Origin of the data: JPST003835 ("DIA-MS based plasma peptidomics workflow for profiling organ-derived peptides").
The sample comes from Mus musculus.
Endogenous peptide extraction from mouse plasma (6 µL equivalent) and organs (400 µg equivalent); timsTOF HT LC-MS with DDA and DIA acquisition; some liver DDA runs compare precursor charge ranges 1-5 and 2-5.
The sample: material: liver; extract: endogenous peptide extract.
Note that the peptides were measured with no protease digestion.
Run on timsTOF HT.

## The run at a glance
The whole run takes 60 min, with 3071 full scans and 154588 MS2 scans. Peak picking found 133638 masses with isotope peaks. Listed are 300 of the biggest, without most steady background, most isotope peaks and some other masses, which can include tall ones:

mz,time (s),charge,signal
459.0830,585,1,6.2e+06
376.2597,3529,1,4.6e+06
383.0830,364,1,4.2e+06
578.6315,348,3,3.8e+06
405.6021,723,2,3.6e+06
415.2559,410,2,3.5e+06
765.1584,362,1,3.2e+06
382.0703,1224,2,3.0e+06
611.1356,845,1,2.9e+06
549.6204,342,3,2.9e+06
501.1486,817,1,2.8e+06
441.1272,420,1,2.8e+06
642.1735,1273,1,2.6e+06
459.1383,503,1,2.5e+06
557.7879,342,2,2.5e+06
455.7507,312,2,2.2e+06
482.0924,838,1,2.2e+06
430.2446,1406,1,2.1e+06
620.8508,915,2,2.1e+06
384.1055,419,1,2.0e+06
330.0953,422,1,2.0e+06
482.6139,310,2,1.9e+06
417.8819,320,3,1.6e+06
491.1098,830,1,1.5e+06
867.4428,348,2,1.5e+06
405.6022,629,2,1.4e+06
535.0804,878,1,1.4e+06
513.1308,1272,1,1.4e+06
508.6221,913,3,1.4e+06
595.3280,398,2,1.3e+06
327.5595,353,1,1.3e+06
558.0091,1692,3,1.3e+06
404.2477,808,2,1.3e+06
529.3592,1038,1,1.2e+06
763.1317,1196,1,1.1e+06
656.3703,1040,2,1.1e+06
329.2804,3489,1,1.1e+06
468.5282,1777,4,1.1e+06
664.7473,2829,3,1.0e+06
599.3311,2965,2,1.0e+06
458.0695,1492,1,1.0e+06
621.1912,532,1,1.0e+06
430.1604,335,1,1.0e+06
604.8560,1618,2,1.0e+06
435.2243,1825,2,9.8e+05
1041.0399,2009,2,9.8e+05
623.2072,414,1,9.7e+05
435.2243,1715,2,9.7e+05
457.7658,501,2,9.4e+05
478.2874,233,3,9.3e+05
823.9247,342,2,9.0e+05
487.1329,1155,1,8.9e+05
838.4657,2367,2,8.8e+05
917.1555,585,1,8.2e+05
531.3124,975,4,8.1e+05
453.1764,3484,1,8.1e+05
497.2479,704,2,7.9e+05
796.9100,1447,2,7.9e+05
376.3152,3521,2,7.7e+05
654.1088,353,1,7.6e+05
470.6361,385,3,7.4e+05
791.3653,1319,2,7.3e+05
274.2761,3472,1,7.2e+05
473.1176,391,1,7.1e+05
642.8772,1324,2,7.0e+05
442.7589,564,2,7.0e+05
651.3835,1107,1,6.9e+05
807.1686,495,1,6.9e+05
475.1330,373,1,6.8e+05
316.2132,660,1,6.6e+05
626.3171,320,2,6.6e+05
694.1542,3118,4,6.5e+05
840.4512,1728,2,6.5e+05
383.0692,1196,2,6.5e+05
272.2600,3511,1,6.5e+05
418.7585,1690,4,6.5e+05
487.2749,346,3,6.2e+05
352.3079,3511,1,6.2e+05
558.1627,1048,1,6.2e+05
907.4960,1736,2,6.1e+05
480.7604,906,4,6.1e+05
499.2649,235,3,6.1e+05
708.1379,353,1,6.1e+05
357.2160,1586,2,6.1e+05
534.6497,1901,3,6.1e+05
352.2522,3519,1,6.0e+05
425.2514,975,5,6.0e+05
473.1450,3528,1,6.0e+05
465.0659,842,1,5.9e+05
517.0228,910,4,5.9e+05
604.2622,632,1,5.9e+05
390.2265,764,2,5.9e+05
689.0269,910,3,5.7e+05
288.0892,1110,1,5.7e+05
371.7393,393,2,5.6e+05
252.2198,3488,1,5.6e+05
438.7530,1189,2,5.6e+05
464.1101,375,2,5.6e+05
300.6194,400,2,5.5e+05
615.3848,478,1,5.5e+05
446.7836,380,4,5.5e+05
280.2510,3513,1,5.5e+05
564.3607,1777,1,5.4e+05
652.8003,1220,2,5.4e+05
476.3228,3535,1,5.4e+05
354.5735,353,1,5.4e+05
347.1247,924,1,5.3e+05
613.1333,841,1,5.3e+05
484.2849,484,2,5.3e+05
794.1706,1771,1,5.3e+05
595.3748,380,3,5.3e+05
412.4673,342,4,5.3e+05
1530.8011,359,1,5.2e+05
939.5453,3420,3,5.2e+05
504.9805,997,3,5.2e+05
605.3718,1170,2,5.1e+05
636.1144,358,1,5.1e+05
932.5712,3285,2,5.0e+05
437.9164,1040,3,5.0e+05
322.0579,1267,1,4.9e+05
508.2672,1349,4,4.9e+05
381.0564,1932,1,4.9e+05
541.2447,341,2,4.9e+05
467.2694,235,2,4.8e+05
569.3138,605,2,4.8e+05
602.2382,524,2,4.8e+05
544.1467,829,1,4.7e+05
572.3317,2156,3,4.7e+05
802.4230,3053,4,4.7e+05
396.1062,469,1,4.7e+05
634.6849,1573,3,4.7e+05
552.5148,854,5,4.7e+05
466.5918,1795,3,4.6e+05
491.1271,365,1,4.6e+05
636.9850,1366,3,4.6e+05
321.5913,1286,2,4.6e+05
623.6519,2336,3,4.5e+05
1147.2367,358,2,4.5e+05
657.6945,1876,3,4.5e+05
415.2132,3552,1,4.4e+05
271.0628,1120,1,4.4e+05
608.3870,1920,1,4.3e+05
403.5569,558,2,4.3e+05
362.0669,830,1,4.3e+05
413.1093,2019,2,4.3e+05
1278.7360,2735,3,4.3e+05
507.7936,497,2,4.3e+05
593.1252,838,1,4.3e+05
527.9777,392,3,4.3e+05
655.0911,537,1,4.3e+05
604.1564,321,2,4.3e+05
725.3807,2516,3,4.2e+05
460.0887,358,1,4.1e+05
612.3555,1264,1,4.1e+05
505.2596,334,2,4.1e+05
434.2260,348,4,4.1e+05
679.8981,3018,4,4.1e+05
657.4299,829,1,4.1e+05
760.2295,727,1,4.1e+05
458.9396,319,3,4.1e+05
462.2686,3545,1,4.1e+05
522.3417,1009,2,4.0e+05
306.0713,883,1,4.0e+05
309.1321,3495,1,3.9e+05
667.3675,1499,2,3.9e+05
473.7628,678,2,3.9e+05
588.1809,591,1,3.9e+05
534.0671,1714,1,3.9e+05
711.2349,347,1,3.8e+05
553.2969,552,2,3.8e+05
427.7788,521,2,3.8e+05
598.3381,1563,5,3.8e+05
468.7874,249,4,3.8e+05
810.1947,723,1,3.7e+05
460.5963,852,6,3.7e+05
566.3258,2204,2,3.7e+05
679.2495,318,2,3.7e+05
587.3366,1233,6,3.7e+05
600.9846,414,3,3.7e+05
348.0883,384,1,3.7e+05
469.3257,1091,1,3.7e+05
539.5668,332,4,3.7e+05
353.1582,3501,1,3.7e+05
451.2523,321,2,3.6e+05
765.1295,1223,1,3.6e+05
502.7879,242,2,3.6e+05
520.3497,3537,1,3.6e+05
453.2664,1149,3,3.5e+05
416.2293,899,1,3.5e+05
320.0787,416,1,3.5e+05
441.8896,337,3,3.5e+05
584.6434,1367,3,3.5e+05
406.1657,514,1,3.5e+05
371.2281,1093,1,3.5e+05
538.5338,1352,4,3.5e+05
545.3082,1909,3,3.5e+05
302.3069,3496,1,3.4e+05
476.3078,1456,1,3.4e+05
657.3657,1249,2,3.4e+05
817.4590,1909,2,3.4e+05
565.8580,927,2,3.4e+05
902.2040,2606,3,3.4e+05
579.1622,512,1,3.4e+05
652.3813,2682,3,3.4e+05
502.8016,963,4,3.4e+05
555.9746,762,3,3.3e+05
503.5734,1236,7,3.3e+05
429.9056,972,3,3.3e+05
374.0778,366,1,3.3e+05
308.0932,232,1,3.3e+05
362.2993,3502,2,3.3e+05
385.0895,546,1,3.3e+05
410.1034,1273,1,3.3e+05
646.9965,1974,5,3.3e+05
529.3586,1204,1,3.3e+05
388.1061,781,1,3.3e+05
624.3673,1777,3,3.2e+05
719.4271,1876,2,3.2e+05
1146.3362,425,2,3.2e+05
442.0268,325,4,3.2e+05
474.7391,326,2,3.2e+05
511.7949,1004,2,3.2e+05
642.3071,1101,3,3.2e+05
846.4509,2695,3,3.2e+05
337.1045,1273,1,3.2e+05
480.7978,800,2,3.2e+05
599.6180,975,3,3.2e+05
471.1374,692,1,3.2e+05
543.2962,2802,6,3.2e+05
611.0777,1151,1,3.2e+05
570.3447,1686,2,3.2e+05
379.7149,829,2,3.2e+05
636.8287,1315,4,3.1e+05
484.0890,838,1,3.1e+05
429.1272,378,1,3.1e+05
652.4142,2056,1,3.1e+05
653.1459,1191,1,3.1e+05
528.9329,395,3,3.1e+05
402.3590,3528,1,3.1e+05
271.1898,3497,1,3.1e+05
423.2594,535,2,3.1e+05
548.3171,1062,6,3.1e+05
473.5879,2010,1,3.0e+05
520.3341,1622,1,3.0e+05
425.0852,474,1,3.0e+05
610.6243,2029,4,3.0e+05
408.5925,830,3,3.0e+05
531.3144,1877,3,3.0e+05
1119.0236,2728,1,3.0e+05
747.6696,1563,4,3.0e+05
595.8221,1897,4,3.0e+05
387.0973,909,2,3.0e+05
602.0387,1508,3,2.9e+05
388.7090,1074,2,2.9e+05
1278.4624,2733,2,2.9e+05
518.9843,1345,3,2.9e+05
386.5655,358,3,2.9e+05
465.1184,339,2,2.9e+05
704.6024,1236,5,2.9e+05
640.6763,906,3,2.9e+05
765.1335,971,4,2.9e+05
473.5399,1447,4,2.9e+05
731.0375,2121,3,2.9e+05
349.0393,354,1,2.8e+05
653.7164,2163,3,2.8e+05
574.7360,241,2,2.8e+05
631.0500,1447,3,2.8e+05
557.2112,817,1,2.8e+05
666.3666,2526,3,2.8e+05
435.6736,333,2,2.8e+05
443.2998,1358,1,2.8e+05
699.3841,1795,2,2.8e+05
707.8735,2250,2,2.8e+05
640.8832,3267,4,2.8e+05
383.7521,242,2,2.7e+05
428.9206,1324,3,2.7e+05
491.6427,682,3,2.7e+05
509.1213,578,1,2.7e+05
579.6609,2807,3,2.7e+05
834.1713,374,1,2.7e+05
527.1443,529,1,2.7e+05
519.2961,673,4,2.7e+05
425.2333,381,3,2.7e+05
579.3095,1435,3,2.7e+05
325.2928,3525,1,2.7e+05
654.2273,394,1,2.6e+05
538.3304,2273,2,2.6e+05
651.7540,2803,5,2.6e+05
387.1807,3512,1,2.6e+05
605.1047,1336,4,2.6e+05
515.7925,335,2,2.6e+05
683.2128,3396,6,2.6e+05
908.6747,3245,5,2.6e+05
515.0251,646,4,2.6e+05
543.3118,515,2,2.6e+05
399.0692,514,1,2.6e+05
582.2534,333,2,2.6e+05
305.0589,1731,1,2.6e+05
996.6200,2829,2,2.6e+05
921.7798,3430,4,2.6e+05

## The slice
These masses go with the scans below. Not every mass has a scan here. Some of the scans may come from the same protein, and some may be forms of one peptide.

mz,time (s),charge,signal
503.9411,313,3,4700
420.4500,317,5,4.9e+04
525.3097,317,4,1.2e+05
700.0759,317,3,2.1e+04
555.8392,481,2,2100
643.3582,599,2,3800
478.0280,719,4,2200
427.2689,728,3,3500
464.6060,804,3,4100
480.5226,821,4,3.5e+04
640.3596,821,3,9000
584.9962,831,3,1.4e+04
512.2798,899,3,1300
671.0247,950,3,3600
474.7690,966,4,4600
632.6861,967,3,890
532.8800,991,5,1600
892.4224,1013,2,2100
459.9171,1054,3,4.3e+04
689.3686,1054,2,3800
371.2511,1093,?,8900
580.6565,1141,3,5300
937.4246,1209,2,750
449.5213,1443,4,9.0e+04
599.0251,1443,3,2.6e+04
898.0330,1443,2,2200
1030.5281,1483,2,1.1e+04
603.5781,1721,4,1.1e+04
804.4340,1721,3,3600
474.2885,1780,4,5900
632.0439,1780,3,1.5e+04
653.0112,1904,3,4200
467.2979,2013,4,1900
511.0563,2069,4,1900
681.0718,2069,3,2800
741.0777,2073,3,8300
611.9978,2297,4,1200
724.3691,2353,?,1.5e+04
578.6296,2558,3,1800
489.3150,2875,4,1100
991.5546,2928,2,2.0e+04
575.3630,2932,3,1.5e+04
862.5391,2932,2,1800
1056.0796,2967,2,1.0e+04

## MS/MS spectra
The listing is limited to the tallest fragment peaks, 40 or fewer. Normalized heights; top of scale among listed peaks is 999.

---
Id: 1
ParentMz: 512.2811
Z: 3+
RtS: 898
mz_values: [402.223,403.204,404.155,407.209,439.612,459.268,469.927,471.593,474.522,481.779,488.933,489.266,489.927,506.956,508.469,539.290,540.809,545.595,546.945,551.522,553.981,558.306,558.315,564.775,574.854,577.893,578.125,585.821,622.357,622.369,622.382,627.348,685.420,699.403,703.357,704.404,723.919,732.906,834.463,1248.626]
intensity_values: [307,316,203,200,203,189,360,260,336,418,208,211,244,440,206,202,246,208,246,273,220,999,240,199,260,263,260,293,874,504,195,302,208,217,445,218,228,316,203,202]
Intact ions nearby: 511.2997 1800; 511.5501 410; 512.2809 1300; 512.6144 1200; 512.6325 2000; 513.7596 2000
Peptide call: AGYKGRVTGWGNLR 0.60; or another sequence or form 0.40
Source protein: Prothrombin (F2, P19221), if the peptide is right
Peak assignments: y4 (459.268), y10^2 (558.306), y11^2 (622.357), b4-NH3 (403.204)

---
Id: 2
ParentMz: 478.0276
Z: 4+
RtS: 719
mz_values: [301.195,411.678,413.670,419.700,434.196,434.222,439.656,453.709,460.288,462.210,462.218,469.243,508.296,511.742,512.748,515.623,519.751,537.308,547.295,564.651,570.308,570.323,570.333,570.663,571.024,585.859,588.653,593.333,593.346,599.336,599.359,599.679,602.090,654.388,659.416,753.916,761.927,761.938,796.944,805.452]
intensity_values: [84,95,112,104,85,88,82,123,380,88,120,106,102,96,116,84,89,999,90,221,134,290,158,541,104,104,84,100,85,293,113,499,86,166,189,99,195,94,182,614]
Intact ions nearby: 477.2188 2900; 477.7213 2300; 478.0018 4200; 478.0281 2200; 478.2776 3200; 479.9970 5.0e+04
Peptide call: LSVSSQHRGQGIAKALTR 0.90
Source protein: N-acetyltransferase 8B (Nat8b-ps, E0CYC6) (or a close relative)
Peak assignments: y4 (460.288), y6 (659.416), y11^2 (585.859), y12^2 (654.388), y14^2 (761.927), y14^3 (508.296), y15^2 (805.452), y15^3 (537.308), y16^3 (570.323), y17^3 (599.336), y15-NH3^2 (796.944)

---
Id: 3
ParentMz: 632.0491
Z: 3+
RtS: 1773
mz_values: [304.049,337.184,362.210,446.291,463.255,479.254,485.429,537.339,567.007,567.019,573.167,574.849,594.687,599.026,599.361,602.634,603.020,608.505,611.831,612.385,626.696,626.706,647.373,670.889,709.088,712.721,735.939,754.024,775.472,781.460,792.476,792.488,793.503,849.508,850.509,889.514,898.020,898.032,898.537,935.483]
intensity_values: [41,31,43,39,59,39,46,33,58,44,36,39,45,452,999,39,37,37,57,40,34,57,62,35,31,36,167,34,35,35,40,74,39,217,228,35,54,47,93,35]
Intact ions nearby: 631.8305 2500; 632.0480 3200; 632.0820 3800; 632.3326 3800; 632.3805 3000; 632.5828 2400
Peptide call: VPNILARAGNLKAITAGSK 0.99
Source protein: Endonuclease G, mitochondrial (Endog, O08600)
Peak assignments: y4 (362.210), y5 (463.255), y7 (647.373), y8 (775.472), y15^2 (735.939), y16^2 (792.488), y17^2 (849.508), y18^2 (898.032), y18^3 (599.026), b5 (537.339), y14-NH3^2 (670.889), y18-NH3^2 (889.514), y18^2 13C (898.537)

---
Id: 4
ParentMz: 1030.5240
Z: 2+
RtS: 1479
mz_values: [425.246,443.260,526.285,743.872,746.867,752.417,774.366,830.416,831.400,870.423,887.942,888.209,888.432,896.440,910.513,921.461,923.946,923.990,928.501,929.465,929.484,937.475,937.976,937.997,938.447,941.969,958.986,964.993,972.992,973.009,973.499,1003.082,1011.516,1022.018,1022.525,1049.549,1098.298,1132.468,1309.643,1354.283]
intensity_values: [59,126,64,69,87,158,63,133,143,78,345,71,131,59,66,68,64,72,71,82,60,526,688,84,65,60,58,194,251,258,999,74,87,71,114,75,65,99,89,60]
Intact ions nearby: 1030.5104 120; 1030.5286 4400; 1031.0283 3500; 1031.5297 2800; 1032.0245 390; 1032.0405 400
Peptide call: AKAATPPNPSNPADSAGNLVAP 0.90
Source protein: BAG family molecular chaperone regulator 3 (Bag3, Q9JLV1)
Peak assignments: y11 (1011.516), y14 (1309.643), b5 (443.260), b11 (1049.549), b17^2 (774.366), b18^2 (831.400), b19^2 (887.942), b20^2 (937.475), b21^2 (972.992), y10-H2O (896.440), b5-H2O (425.246), prec-NH3^2 (1022.018), b20^2 13C (937.976), prec-NH3^2 13C (1022.525)

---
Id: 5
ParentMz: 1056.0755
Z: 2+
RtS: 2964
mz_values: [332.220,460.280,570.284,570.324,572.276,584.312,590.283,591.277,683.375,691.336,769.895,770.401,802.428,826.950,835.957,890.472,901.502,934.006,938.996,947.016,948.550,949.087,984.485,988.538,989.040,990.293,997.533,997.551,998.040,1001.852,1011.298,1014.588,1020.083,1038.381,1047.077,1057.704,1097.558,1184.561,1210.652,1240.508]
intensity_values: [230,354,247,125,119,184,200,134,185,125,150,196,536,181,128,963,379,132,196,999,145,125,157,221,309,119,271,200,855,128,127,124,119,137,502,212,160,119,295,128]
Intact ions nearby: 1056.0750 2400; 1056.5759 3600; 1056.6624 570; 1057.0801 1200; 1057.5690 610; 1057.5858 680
Peptide call: ESPYITGHVLIVDGGLQLTV 0.99
Source protein: 3-oxoacyl-[acyl-carrier-protein] reductase (Cbr4, Q91VT4)
Peak assignments: y3 (332.220), y4 (460.280), y8 (802.428), y9 (901.502), y10 (1014.588), b5 (590.283), b6 (691.336), b9 (984.485), b10 (1097.558), b11 (1210.652), b15^2 (769.895), b17^2 (890.472), b18^2 (947.016), b19^2 (997.533), y10-NH3 (997.551), b5-H2O (572.276), b19-H2O^2 (988.538), b19-NH3^2 (989.040), prec-H2O^2 (1047.077), b15^2 13C (770.401)

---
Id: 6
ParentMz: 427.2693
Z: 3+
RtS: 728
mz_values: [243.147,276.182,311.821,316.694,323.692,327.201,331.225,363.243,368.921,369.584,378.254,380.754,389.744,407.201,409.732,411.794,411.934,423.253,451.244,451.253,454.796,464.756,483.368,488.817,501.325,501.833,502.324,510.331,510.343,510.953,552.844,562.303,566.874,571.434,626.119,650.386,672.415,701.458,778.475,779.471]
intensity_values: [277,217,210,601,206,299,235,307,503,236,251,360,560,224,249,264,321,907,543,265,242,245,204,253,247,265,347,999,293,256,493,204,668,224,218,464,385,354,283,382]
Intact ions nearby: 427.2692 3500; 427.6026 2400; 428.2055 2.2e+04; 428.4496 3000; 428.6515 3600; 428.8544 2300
Peptide call: RFFKAKKLIE 0.99
Source protein: Transmembrane emp24 domain-containing protein 10 (Tmed10, Q9D1D4)
Peak assignments: y4 (502.324), y6 (701.458), y8^2 (488.817), b3 (451.244), b5 (650.386), b6 (778.475), b6^2 (389.744), b8^2 (510.331), b9^2 (566.874), b8-H2O^2 (501.325), a2 (276.182), a3 (423.253), internal KKLI (483.368)

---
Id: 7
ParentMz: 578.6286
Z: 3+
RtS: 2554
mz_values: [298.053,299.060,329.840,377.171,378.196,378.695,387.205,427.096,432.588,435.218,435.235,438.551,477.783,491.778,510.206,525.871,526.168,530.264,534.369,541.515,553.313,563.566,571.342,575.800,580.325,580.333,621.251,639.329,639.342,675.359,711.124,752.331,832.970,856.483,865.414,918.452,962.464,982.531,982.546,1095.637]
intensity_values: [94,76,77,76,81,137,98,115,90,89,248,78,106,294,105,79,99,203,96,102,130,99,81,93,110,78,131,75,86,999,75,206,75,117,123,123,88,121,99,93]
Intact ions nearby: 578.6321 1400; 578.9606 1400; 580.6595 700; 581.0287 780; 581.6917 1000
Peptide call: TQLGM[Oxidation]KPPLTSCKAEN 0.90
Source protein: Sodium channel protein type 10 subunit alpha (Scn10a, Q6QIY3)
Peak assignments: y7 (752.331), y8 (865.414), y9 (962.464), y10^2 (530.264), b6 (675.359), b8^2 (435.235), b9 (982.546), b9^2 (491.778), b7-NH3^2 (378.196)

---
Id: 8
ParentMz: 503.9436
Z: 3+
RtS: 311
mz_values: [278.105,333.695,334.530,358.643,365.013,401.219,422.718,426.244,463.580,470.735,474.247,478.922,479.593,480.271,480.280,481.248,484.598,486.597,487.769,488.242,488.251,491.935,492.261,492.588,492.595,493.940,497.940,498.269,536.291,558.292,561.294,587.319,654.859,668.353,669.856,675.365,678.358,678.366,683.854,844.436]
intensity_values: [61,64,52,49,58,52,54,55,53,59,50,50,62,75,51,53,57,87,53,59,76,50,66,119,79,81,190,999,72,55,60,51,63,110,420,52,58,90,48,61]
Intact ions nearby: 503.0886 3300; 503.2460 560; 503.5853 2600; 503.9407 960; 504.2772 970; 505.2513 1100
Peptide call: GPGARARYQKSYR 0.90
Source protein: Small ribosomal subunit protein uS9 (Rps16, P14131)
Peak assignments: y6 (844.436), y6^2 (422.718), y8^2 (536.291), y11^2 (678.366), b7^2 (333.695), b12^2 (668.353), y11-NH3^2 (669.856), prec-H2O^3 (497.940), prec-NH3^3 (498.269)

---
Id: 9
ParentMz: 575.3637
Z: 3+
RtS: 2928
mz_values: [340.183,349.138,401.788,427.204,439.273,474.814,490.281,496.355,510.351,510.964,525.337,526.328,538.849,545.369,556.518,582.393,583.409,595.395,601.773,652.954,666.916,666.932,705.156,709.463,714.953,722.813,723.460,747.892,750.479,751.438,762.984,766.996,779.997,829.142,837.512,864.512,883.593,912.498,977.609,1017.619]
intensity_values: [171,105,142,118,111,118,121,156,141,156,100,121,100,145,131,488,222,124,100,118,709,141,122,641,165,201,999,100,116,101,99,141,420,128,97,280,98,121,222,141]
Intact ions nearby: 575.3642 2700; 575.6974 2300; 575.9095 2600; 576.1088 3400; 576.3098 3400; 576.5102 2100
Peptide call: VALKGIPKVLSPELLF 0.90
Source protein: Fucose mutarotase (Fuom, Q8R2K1)
Peak assignments: b6 (582.393), b10^2 (510.351), b13^2 (666.916), b14^2 (723.460), b15^2 (779.997), b14-NH3^2 (714.953), internal PEL (340.183), internal PKVLS (525.337)

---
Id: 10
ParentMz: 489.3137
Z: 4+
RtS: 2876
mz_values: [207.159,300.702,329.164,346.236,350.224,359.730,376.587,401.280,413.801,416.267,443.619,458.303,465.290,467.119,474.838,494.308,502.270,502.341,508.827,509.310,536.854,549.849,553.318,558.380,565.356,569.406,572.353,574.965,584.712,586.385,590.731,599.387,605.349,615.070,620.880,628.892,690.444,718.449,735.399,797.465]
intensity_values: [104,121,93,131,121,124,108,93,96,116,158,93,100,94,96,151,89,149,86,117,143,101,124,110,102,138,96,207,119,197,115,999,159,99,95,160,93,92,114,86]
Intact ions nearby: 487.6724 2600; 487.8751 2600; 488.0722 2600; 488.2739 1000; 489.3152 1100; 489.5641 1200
Peptide call: [Acetyl]-AAPLRHTLLKLVPTLLR 0.90
Source protein: Small ribosomal subunit protein mS40 (Mrps18b, Q99N84)
Peak assignments: y3 (401.280), y4 (502.341), y5 (599.387), y14^3 (558.380), y15^3 (590.731), b10^2 (572.353), b11^2 (628.892), b13-NH3^2 (718.449), internal PLRHT (605.349)

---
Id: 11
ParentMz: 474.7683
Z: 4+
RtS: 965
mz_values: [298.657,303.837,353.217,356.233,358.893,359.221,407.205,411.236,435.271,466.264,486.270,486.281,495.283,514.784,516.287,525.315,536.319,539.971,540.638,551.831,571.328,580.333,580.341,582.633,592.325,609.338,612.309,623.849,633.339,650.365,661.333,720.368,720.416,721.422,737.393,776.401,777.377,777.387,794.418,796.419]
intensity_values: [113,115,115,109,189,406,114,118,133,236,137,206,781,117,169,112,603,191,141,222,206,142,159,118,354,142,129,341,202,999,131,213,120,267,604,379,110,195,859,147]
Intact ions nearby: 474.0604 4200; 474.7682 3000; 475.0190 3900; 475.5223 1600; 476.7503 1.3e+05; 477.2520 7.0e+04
Peptide call: RYSGKKPATLGSNTRLF 0.99
Source protein: UDP-glucuronosyltransferase 2A3 (Ugt2a3, Q8BWQ1)
Peak assignments: y3 (435.271), y4 (536.319), y5 (650.365), y6 (737.393), y7 (794.418), b3 (407.205), b5 (592.325), b6 (720.416), b9^2 (495.283), b10^2 (551.831), b11^2 (580.333), b12^2 (623.849), b15^3 (539.971), y5-NH3 (633.339), y6-NH3 (720.368), y7-H2O (776.401), y7-NH3 (777.387), b9-H2O^2 (486.270), b11-H2O^2 (571.328)

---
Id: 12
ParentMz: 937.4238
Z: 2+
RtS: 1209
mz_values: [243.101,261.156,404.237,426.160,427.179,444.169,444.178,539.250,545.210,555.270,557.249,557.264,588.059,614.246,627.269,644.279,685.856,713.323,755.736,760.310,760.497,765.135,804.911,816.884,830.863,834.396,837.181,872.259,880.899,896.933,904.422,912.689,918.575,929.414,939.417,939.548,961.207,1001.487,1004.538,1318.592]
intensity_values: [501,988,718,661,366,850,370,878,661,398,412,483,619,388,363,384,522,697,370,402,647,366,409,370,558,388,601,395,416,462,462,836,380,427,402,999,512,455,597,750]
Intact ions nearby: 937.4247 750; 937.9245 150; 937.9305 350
Peptide call: [Acetyl]-AENSLSDGGPADSVEAAKN 0.90
Source protein: Nucleosome assembly protein 1-like 4 (Nap1l4, Q78ZA7)
Peak assignments: y2 (261.156), y9 (904.422), y10 (1001.487), y18^2 (880.899), b2 (243.101), b4 (444.169), b5 (557.264), b6 (644.279), b4-H2O (426.160), b5-H2O (539.250), b6-NH3 (627.269)

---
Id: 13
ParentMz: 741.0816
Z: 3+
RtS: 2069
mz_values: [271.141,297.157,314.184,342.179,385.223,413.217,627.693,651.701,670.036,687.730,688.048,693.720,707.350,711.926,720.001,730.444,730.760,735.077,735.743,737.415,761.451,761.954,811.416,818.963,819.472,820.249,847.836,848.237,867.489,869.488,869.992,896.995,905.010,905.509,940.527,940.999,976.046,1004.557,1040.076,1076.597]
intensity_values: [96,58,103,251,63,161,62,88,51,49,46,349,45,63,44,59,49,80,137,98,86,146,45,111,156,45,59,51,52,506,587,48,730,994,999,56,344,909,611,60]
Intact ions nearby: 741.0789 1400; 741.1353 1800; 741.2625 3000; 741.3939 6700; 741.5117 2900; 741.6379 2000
Peptide call: AAAGAAATDLEVVRGKRSALFF 0.90
Source protein: GPI-anchor transamidase component PIGS (Pigs, Q6PD26)
Peak assignments: y13^2 (761.451), y14^2 (818.963), y15^2 (869.488), y16^2 (905.010), y17^2 (940.527), y18^2 (976.046), y19^2 (1004.557), y19^3 (670.036), y20^2 (1040.076), y20^3 (693.720), b4 (271.141), b5 (342.179), b6 (413.217), a5 (314.184), a6 (385.223), prec-H2O^3 (735.077), y13^2 13C (761.954), y15^2 13C (869.992), y16^2 13C (905.509)

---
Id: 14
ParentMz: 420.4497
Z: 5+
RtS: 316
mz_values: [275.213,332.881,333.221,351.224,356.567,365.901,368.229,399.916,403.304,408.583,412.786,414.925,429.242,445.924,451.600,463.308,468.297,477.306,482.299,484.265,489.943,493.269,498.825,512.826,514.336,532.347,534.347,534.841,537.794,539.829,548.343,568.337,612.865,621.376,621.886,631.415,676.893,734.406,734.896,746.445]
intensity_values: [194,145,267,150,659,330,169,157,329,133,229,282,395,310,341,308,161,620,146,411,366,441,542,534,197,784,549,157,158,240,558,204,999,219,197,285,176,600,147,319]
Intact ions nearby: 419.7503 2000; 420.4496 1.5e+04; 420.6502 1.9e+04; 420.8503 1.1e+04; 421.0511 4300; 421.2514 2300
Peptide call: IRAKRAKEAAEQDVEKKK 0.99
Source protein: Large ribosomal subunit protein eL13 (Rpl13, P47963)
Peak assignments: y2 (275.213), y3 (403.304), y4 (532.347), y5 (631.415), y6 (746.445), y9^2 (537.794), b7^2 (412.786), b8^2 (477.306), b9^2 (512.826), b10^2 (548.343), b10^3 (365.901), b11^2 (612.865), b12^2 (676.893), b12^3 (451.600), b13^2 (734.406), b13^3 (489.943), y4-H2O (514.336), y7-NH3^2 (429.242), y8-H2O^2 (493.269), b8-H2O^2 (468.297), b10-NH3^2 (539.829)

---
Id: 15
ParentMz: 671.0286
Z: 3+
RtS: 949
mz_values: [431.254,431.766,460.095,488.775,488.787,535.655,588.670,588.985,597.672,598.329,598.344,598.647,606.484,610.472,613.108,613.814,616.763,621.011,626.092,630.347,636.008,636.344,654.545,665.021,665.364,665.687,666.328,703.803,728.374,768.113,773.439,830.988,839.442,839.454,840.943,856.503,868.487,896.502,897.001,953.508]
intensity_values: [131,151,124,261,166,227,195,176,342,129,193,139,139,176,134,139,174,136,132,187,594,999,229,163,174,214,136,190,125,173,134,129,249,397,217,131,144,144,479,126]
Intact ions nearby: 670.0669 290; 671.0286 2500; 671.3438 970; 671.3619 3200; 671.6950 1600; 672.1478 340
Peptide call: FEKKSLKDTTEKELLDS 0.60; or another sequence or form 0.40
Source protein: Prothrombin (F2, P19221), if the peptide is right
Peak assignments: b8^2 (488.775), b14^2 (839.454), b16^2 (953.508), prec-H2O^3 (665.021)

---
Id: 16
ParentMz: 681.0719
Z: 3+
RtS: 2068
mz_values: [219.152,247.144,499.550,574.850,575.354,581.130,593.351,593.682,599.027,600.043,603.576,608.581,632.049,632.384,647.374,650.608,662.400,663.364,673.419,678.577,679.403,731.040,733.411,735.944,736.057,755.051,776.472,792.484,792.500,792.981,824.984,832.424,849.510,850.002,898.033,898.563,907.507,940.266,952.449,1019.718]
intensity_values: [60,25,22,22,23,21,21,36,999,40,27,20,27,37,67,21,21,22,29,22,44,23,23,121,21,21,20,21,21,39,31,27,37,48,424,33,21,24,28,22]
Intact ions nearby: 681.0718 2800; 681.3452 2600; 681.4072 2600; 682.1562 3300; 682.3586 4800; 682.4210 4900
Against scan 3, the neutral mass is about 147.07 Da heavier. Recurring here: scan 3's y7, y15^2, y16^2, y17^2, y18^2 and y18^3.
Peptide call: FVPNILARAGNLKAITAGSK 0.90
Source protein: Endonuclease G, mitochondrial (Endog, O08600)
Peak assignments: y7 (647.374), y14^2 (679.403), y15^2 (735.944), y16^2 (792.484), y17^2 (849.510), y18^2 (898.033), y18^3 (599.027), y19^3 (632.049), b2 (247.144), a2 (219.152), y19^3 13C (632.384), y16^2 13C (792.981)

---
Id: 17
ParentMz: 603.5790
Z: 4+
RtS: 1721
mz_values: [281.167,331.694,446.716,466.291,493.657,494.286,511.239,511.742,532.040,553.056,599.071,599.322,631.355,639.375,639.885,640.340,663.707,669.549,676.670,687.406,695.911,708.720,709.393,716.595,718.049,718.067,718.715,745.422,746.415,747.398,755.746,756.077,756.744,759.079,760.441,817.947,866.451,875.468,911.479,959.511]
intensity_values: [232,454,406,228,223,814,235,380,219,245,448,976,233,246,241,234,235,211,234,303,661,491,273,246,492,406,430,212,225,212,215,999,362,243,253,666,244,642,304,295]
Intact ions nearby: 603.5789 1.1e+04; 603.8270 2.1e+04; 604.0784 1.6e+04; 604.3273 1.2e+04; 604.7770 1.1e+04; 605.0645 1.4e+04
Peptide call: HRLSPADDELYQRTRISLLQ 0.90
Source protein: NADH dehydrogenase [ubiquinone] 1 alpha subcomplex assembly factor 3 (Ndufaf3, Q9JKL4)
Peak assignments: y10^2 (639.375), y11^2 (695.911), y12^2 (760.441), y13^2 (817.947), y14^2 (875.468), y16^2 (959.511), b4 (494.286), b6^2 (331.694), b8^2 (446.716), b9^2 (511.239), b18^3 (718.049), b19^3 (755.746), y11-NH3^2 (687.406), y14-H2O^2 (866.451), a4 (466.291), prec-H2O^4 (599.071), prec-NH3^4 (599.322)

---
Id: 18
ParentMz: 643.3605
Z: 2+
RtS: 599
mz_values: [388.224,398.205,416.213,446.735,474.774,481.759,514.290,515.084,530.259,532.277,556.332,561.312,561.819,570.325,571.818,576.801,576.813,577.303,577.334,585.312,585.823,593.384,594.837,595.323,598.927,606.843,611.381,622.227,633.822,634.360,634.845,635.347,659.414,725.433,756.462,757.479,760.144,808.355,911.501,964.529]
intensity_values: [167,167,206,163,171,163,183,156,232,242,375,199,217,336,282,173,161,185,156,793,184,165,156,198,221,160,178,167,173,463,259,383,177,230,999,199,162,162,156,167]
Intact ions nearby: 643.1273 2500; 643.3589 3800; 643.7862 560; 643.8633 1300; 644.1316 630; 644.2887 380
Peptide call: GTKENPGLKTIQ 0.90
Source protein: Peroxisomal sarcosine oxidase (Pipox, Q9D826)
Peak assignments: y6 (659.414), y7 (756.462), b4 (416.213), b5 (530.259), b11^2 (570.325), b4-H2O (398.205), b11-H2O^2 (561.312), b11-NH3^2 (561.819), prec-H2O^2 (634.360), prec-NH3^2 (634.845), prec-NH3^2 13C (635.347)

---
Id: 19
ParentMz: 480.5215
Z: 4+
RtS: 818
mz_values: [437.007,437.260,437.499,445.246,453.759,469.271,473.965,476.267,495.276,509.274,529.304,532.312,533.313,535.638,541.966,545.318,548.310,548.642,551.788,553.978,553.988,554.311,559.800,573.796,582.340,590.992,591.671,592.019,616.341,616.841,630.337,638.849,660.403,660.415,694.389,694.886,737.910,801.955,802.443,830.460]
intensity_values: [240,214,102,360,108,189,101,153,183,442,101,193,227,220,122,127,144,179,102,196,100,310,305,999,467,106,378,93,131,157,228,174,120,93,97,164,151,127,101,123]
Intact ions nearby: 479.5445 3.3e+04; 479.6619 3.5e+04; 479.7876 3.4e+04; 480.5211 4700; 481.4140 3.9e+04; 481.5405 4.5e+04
Peptide call: RIWRYNQELKSKGIQ 0.99
Source protein: Mitochondrial pyruvate carrier 2 (Mpc2, Q9D023)
Peak assignments: y5 (532.312), y6 (660.403), b6^2 (445.246), b7^2 (509.274), b8^2 (573.796), b9^2 (630.337), b10^2 (694.389), b11^2 (737.910), b12^2 (801.955), b13^2 (830.460), b13^3 (553.978), b14^3 (591.671), prec-NH3^4 (476.267), b13^3 13C (554.311), b10^2 13C (694.886)

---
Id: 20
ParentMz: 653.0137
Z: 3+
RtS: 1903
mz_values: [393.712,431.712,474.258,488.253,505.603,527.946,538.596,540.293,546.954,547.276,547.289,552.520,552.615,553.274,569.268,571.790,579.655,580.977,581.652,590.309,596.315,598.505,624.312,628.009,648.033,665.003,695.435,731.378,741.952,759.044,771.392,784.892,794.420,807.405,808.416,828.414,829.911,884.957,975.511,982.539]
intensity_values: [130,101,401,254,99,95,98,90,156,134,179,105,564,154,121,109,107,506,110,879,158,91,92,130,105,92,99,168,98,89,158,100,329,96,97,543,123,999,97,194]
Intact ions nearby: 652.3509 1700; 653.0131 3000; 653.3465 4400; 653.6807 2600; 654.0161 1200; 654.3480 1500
Peptide call: RTKTEDMISQLHTNLLG 0.90
Source protein: 3-oxoacyl-[acyl-carrier-protein] reductase (Cbr4, Q91VT4)
Peak assignments: y9 (982.539), b6 (731.378), b7^2 (431.712), b8 (975.511), b8^2 (488.253), b13^2 (771.392), b14^2 (828.414), b15^2 (884.957)

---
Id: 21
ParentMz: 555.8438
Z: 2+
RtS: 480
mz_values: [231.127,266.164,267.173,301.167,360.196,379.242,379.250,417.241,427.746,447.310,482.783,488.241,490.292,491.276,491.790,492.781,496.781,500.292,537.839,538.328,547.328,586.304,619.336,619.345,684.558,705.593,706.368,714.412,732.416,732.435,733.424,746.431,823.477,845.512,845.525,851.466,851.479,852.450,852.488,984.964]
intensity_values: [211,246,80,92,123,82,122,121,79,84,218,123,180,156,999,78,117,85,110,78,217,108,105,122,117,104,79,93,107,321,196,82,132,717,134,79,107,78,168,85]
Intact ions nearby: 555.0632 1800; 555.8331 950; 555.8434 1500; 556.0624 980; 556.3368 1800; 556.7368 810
Peptide call: KHLLQSGSKL 0.90
Source protein: Acyl-coenzyme A amino acid N-acyltransferase 1 (Acnat1, A2AKK5) (or a close relative)
Peak assignments: y5 (491.276), y6 (619.345), y7 (732.416), y8 (845.512), y9^2 (491.790), b2 (266.164), b3 (379.242), b8 (851.479), b9^2 (490.292), y6-H2O^2 (301.167), y7-H2O (714.412), y9-H2O^2 (482.783), b7-H2O (746.431), b8-H2O^2 (417.241), prec-NH3^2 (547.328)

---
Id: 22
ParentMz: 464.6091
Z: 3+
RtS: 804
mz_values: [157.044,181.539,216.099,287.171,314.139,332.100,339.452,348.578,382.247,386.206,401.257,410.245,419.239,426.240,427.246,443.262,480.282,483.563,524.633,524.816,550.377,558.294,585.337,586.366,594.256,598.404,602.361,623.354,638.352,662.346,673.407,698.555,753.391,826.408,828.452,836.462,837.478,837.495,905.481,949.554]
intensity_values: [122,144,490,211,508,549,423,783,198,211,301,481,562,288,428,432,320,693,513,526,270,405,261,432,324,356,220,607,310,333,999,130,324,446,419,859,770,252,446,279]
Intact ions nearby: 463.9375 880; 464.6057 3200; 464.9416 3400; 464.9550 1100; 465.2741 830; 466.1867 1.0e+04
Peptide call: KTGGVLYADKALR 0.99
Source protein: Peroxisomal sarcosine oxidase (Pipox, Q9D826)
Peak assignments: y5 (602.361), y6 (673.407), y7 (836.462), y8 (949.554), y9^2 (524.816), b3 (287.171), b5 (443.262), b9 (905.481), y5-NH3 (585.337), y12-H2O^2 (623.354), b5-NH3 (426.240), internal TGG (216.099), internal ADKA (386.206)

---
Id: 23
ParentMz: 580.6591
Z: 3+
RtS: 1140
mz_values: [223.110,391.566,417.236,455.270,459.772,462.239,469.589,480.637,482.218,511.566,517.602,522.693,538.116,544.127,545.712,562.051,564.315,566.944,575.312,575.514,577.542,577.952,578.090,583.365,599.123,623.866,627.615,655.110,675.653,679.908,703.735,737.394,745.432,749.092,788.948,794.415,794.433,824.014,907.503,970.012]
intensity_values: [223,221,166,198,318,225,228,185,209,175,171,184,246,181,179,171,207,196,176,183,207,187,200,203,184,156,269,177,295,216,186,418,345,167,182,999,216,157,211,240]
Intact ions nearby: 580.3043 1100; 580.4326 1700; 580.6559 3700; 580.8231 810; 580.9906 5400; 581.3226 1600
Compared with scan 11, this peptide measures about 156.09 Da lighter. Recurring here: scan 11's y6 and y7. Shifted by that mass, divided by the ion's charge: scan 11's b6 to 564.315 (b5 here), b9^2 to 417.236 (b8^2 here).
Peptide call: YSGKKPATLGSNTRLF 0.90
Source protein: UDP-glucuronosyltransferase 2A3 (Ugt2a3, Q8BWQ1)
Peak assignments: y6 (737.394), y7 (794.415), y8 (907.503), y14^2 (745.432), y15^2 (788.948), b5 (564.315), b8^2 (417.236), a2 (223.110)

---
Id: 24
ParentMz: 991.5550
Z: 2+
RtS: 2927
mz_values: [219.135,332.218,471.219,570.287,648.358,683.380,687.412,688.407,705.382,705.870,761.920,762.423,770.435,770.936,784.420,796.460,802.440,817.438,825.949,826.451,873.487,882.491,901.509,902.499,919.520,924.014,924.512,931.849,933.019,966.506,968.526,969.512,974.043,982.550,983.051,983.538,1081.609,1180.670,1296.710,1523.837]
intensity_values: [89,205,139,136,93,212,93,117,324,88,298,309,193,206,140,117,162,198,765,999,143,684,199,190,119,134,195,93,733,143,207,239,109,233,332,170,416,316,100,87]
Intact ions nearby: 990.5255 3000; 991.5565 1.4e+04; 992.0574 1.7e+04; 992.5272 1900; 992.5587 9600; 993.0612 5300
Compared with scan 5, the neutral mass is about 129.04 Da lighter. Shared peaks include that scan's y3, y8 and y9. Shifted by that mass, divided by the ion's charge: scan 5's b10 to 968.526 (b9 here), b11 to 1081.609 (b10 here), b15^2 to 705.382 (b14^2 here), b17^2 to 825.949 (b16^2 here), b18^2 to 882.491 (b17^2 here).
Peptide call: SPYITGHVLIVDGGLQLTV 0.99
Source protein: 3-oxoacyl-[acyl-carrier-protein] reductase (Cbr4, Q91VT4)
Peak assignments: y2 (219.135), y3 (332.218), y7 (687.412), y8 (802.440), y9 (901.509), b9 (968.526), b10 (1081.609), b11 (1180.670), b12^2 (648.358), b14^2 (705.382), b15^2 (761.920), b16^2 (825.949), b17^2 (882.491), b18^2 (933.019), y8-H2O (784.420), b16-NH3^2 (817.438), b17-H2O^2 (873.487), b18-H2O^2 (924.014), b18-NH3^2 (924.512), prec-H2O^2 (982.550), prec-NH3^2 (983.051), b15^2 13C (762.423), b16^2 13C (826.451)

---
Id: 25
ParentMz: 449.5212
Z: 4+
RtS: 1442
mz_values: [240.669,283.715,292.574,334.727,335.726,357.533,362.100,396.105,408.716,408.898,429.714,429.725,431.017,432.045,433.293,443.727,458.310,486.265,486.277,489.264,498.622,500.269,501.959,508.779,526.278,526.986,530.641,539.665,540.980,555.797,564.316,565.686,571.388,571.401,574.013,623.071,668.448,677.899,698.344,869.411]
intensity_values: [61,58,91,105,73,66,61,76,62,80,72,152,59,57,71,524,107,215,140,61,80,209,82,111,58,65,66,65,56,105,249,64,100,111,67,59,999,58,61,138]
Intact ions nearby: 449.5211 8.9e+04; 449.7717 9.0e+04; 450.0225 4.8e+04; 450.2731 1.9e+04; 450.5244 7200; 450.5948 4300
Peptide call: RTVDREELKPIRLLG 0.99
Source protein: Carnitine O-palmitoyltransferase 1, liver isoform (Cpt1a, P97742)
Peak assignments: y4 (458.310), y5 (571.388), y6 (668.448), y6^2 (334.727), b7^2 (443.727), b8^2 (500.269), b9^2 (564.316), b10^3 (408.898), b12^3 (498.622), b14^3 (574.013), b7-NH3 (869.411), b9-NH3^2 (555.797)

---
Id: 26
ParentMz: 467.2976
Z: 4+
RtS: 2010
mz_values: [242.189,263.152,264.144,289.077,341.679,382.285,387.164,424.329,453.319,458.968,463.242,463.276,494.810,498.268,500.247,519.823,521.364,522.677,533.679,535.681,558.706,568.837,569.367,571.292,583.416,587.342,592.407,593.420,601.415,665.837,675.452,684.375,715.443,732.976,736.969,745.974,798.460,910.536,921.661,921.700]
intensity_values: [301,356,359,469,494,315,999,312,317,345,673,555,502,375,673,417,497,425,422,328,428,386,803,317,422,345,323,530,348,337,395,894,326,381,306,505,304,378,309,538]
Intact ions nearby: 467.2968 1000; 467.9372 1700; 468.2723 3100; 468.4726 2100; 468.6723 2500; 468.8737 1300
Peptide call: LDRDIALLKLKKPVPF 0.90
Source protein: Prothrombin (F2, P19221)
Peak assignments: y6 (715.443), b4 (500.247), b6 (684.375), b8 (910.536), b9^2 (519.823), y12-NH3^2 (675.452), y13-NH3^2 (732.976)

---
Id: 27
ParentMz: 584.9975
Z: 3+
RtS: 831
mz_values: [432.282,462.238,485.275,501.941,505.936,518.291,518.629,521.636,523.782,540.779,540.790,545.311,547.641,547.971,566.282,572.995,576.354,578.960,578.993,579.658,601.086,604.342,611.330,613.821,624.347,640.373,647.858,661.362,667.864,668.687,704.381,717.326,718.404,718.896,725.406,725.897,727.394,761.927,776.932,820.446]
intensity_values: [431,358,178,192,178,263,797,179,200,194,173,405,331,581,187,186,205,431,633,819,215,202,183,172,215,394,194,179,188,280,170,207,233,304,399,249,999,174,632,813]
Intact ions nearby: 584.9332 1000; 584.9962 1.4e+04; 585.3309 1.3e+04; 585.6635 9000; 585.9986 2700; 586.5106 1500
Peptide call: LSVSSQHRGQGIAKALT 0.90
Source protein: N-acetyltransferase 8B (Nat8b-ps, E0CYC6) (or a close relative)
Peak assignments: y4 (432.282), y12^2 (640.373), y14^2 (727.394), y15^2 (776.932), y15^3 (518.291), y16^2 (820.446), b10^2 (540.779), b13^2 (661.362), b14^2 (725.406), y14-H2O^2 (718.404), y14-NH3^2 (718.896), prec-H2O^3 (578.993)

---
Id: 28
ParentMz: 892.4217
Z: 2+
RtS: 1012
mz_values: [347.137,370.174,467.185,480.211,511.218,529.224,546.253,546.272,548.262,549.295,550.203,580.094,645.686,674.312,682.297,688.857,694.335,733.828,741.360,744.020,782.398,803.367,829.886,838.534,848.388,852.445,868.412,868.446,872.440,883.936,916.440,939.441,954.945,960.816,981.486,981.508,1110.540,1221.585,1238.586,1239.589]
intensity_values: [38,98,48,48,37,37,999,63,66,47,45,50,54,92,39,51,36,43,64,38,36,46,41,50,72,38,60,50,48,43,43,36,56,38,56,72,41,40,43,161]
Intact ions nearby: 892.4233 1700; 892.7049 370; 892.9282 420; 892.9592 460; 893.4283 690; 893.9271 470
Peptide call: PTTPPAESSIEQPGSQSA 0.90
Source protein: Small ribosomal subunit protein mS40 (Mrps18b, Q99N84)
Peak assignments: y6 (546.253), y7 (674.312), y8 (803.367), y9 (916.440), b7 (694.335), b9 (868.412), b10 (981.486), b11 (1110.540), b12 (1238.586), y6-NH3 (529.224), b12-NH3 (1221.585), internal QPGS (370.174)

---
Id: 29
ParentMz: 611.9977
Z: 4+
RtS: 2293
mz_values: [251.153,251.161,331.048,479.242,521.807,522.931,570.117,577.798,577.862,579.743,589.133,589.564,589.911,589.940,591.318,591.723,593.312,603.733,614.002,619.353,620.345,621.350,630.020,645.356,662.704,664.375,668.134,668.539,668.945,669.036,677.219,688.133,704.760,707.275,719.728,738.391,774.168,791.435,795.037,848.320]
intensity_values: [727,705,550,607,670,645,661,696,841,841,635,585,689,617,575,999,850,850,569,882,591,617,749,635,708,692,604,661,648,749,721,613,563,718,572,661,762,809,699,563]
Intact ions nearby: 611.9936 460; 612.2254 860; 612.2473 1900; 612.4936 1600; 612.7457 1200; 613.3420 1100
Peptide call: none found

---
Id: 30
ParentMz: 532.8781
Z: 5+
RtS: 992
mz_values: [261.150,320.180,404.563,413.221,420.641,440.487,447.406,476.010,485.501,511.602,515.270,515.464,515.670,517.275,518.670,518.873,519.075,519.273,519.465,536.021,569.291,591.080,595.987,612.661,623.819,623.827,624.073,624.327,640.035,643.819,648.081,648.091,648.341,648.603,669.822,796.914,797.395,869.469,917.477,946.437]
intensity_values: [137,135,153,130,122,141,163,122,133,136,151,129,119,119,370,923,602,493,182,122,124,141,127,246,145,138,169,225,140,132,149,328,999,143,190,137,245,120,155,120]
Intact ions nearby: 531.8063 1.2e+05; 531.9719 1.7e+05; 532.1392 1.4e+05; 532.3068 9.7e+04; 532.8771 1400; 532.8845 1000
Peptide call: APSRNGMILKPHFHKDWQQRVD 0.60; or another sequence or form 0.40
Source protein: Large ribosomal subunit protein eL13 (Rpl13, P47963), if the peptide is right
Peak assignments: y4 (517.275), y7 (946.437), y14^2 (917.477), y21^5 (518.670), y21^5 13C (518.873), y21^5 13C2 (519.075), y21^5 13C3 (519.273)

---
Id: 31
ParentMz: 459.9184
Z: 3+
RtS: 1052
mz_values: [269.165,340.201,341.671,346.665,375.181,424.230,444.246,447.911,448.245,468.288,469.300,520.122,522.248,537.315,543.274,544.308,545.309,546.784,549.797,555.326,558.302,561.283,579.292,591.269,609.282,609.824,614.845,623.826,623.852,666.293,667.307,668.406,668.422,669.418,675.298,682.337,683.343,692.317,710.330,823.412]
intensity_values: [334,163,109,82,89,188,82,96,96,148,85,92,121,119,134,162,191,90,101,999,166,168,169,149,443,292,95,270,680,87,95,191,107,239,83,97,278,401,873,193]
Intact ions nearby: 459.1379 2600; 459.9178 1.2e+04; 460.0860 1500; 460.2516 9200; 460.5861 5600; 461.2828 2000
Peptide call: MSRFSTLSKAHL 0.99
Source protein: Peroxisomal sarcosine oxidase (Pipox, Q9D826)
Peak assignments: y2 (269.165), y3 (340.201), y4 (468.288), y5 (555.326), y6 (668.406), y11^2 (623.852), b3 (375.181), b4 (522.248), b5 (609.282), b6 (710.330), b7 (823.412), b11^2 (623.826), y5-H2O (537.315), y11-H2O^2 (614.845), b5-H2O (591.269), b6-H2O (692.317), b6-H2O^2 (346.665), b10-NH3^2 (546.784), a6 (682.337), internal SKAH (424.230)

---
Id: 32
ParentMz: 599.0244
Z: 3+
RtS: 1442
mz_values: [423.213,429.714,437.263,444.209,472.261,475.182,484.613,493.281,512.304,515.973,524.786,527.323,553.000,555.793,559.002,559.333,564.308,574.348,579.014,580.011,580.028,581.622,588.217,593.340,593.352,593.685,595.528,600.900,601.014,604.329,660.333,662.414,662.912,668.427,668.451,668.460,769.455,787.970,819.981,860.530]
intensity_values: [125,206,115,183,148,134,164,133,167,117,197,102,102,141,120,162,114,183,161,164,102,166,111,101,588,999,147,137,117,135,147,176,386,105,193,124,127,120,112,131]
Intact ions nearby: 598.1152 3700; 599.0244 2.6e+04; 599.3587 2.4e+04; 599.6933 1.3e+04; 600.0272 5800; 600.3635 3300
Peptide call: RTVDREELKPIRLLG 0.90
Source protein: Carnitine O-palmitoyltransferase 1, liver isoform (Cpt1a, P97742)
Peak assignments: y6 (668.451), y11^2 (662.414), y13^2 (769.455), y14^2 (819.981), b9^2 (564.308), b14^2 (860.530), b9-NH3^2 (555.793), b10-NH3^2 (604.329), prec-NH3^3 (593.352), prec-NH3^3 13C (593.685)

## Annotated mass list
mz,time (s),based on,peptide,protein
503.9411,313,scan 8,GPGARARYQKSYR,Rps16
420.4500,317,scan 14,IRAKRAKEAAEQDVEKKK,Rpl13
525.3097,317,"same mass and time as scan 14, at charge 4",IRAKRAKEAAEQDVEKKK,Rpl13
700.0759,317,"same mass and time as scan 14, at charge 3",IRAKRAKEAAEQDVEKKK,Rpl13
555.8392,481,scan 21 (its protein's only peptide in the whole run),KHLLQSGSKL,Acnat1 (or a close relative) (rests on one peptide)
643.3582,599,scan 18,GTKENPGLKTIQ,Pipox
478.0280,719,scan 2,LSVSSQHRGQGIAKALTR,Nat8b-ps (or a close relative)
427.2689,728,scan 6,RFFKAKKLIE,Tmed10
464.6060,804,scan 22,KTGGVLYADKALR,Pipox
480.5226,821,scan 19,RIWRYNQELKSKGIQ,Mpc2
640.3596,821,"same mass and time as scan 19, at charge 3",RIWRYNQELKSKGIQ,Mpc2
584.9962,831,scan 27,LSVSSQHRGQGIAKALT,Nat8b-ps (or a close relative)
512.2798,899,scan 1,AGYKGRVTGWGNLR (uncertain),"F2, if the peptide is right"
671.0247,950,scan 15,FEKKSLKDTTEKELLDS (uncertain),"F2, if the peptide is right"
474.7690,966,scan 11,RYSGKKPATLGSNTRLF,Ugt2a3
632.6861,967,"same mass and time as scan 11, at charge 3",RYSGKKPATLGSNTRLF,Ugt2a3
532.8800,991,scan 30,APSRNGMILKPHFHKDWQQRVD (uncertain),"Rpl13, if the peptide is right"
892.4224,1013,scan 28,PTTPPAESSIEQPGSQSA,Mrps18b
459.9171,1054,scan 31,MSRFSTLSKAHL,Pipox
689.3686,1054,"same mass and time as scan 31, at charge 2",MSRFSTLSKAHL,Pipox
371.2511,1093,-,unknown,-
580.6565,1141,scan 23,YSGKKPATLGSNTRLF,Ugt2a3
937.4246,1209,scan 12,[Acetyl]-AENSLSDGGPADSVEAAKN,Nap1l4
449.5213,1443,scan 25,RTVDREELKPIRLLG,Cpt1a
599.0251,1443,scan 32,RTVDREELKPIRLLG,Cpt1a
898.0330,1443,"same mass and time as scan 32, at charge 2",RTVDREELKPIRLLG,Cpt1a
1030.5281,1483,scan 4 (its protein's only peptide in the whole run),AKAATPPNPSNPADSAGNLVAP,Bag3 (rests on one peptide)
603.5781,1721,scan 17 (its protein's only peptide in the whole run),HRLSPADDELYQRTRISLLQ,Ndufaf3 (rests on one peptide)
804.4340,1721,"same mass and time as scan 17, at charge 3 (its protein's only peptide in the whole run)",HRLSPADDELYQRTRISLLQ,Ndufaf3 (rests on one peptide)
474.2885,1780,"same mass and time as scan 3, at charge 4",VPNILARAGNLKAITAGSK,Endog
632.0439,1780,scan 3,VPNILARAGNLKAITAGSK,Endog
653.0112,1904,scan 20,RTKTEDMISQLHTNLLG,Cbr4
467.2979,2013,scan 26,LDRDIALLKLKKPVPF,F2
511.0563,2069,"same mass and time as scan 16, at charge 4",FVPNILARAGNLKAITAGSK,Endog
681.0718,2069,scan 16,FVPNILARAGNLKAITAGSK,Endog
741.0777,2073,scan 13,AAAGAAATDLEVVRGKRSALFF,Pigs
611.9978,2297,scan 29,unknown,-
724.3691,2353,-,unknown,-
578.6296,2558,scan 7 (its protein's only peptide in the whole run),TQLGM[Oxidation]KPPLTSCKAEN,Scn10a (rests on one peptide)
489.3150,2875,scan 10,[Acetyl]-AAPLRHTLLKLVPTLLR,Mrps18b
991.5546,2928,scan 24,SPYITGHVLIVDGGLQLTV,Cbr4
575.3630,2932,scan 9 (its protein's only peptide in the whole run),VALKGIPKVLSPELLF,Fuom (rests on one peptide)
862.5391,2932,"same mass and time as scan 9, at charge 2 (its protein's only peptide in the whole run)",VALKGIPKVLSPELLF,Fuom (rests on one peptide)
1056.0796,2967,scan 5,ESPYITGHVLIVDGGLQLTV,Cbr4

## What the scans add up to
- Scans 2 and 27: 2 peptides of N-acetyltransferase 8B (Nat8b-ps, E0CYC6). These scans cover residues 152-169 of its 232 residues. Each could also come from a close relative.
- Scans 3 and 16: 2 peptides of Endonuclease G, mitochondrial (Endog, O08600). These scans cover residues 275-294 of its 294 residues.
- Scans 5, 20 and 24: 3 peptides of 3-oxoacyl-[acyl-carrier-protein] reductase (Cbr4, Q91VT4). These scans cover residues 94-110 and 217-236 of its 236 residues.
- Scans 10 and 28: 2 peptides of Small ribosomal subunit protein mS40 (Mrps18b, Q99N84). These scans cover residues 2-18 and 237-254 of its 254 residues.
- Scans 11 and 23: 2 peptides of UDP-glucuronosyltransferase 2A3 (Ugt2a3, Q8BWQ1). These scans cover residues 338-354 of its 534 residues.
- Scans 18, 22 and 31: 3 peptides of Peroxisomal sarcosine oxidase (Pipox, Q9D826). These scans cover residues 96-107, 144-156 and 379-390 of its 390 residues.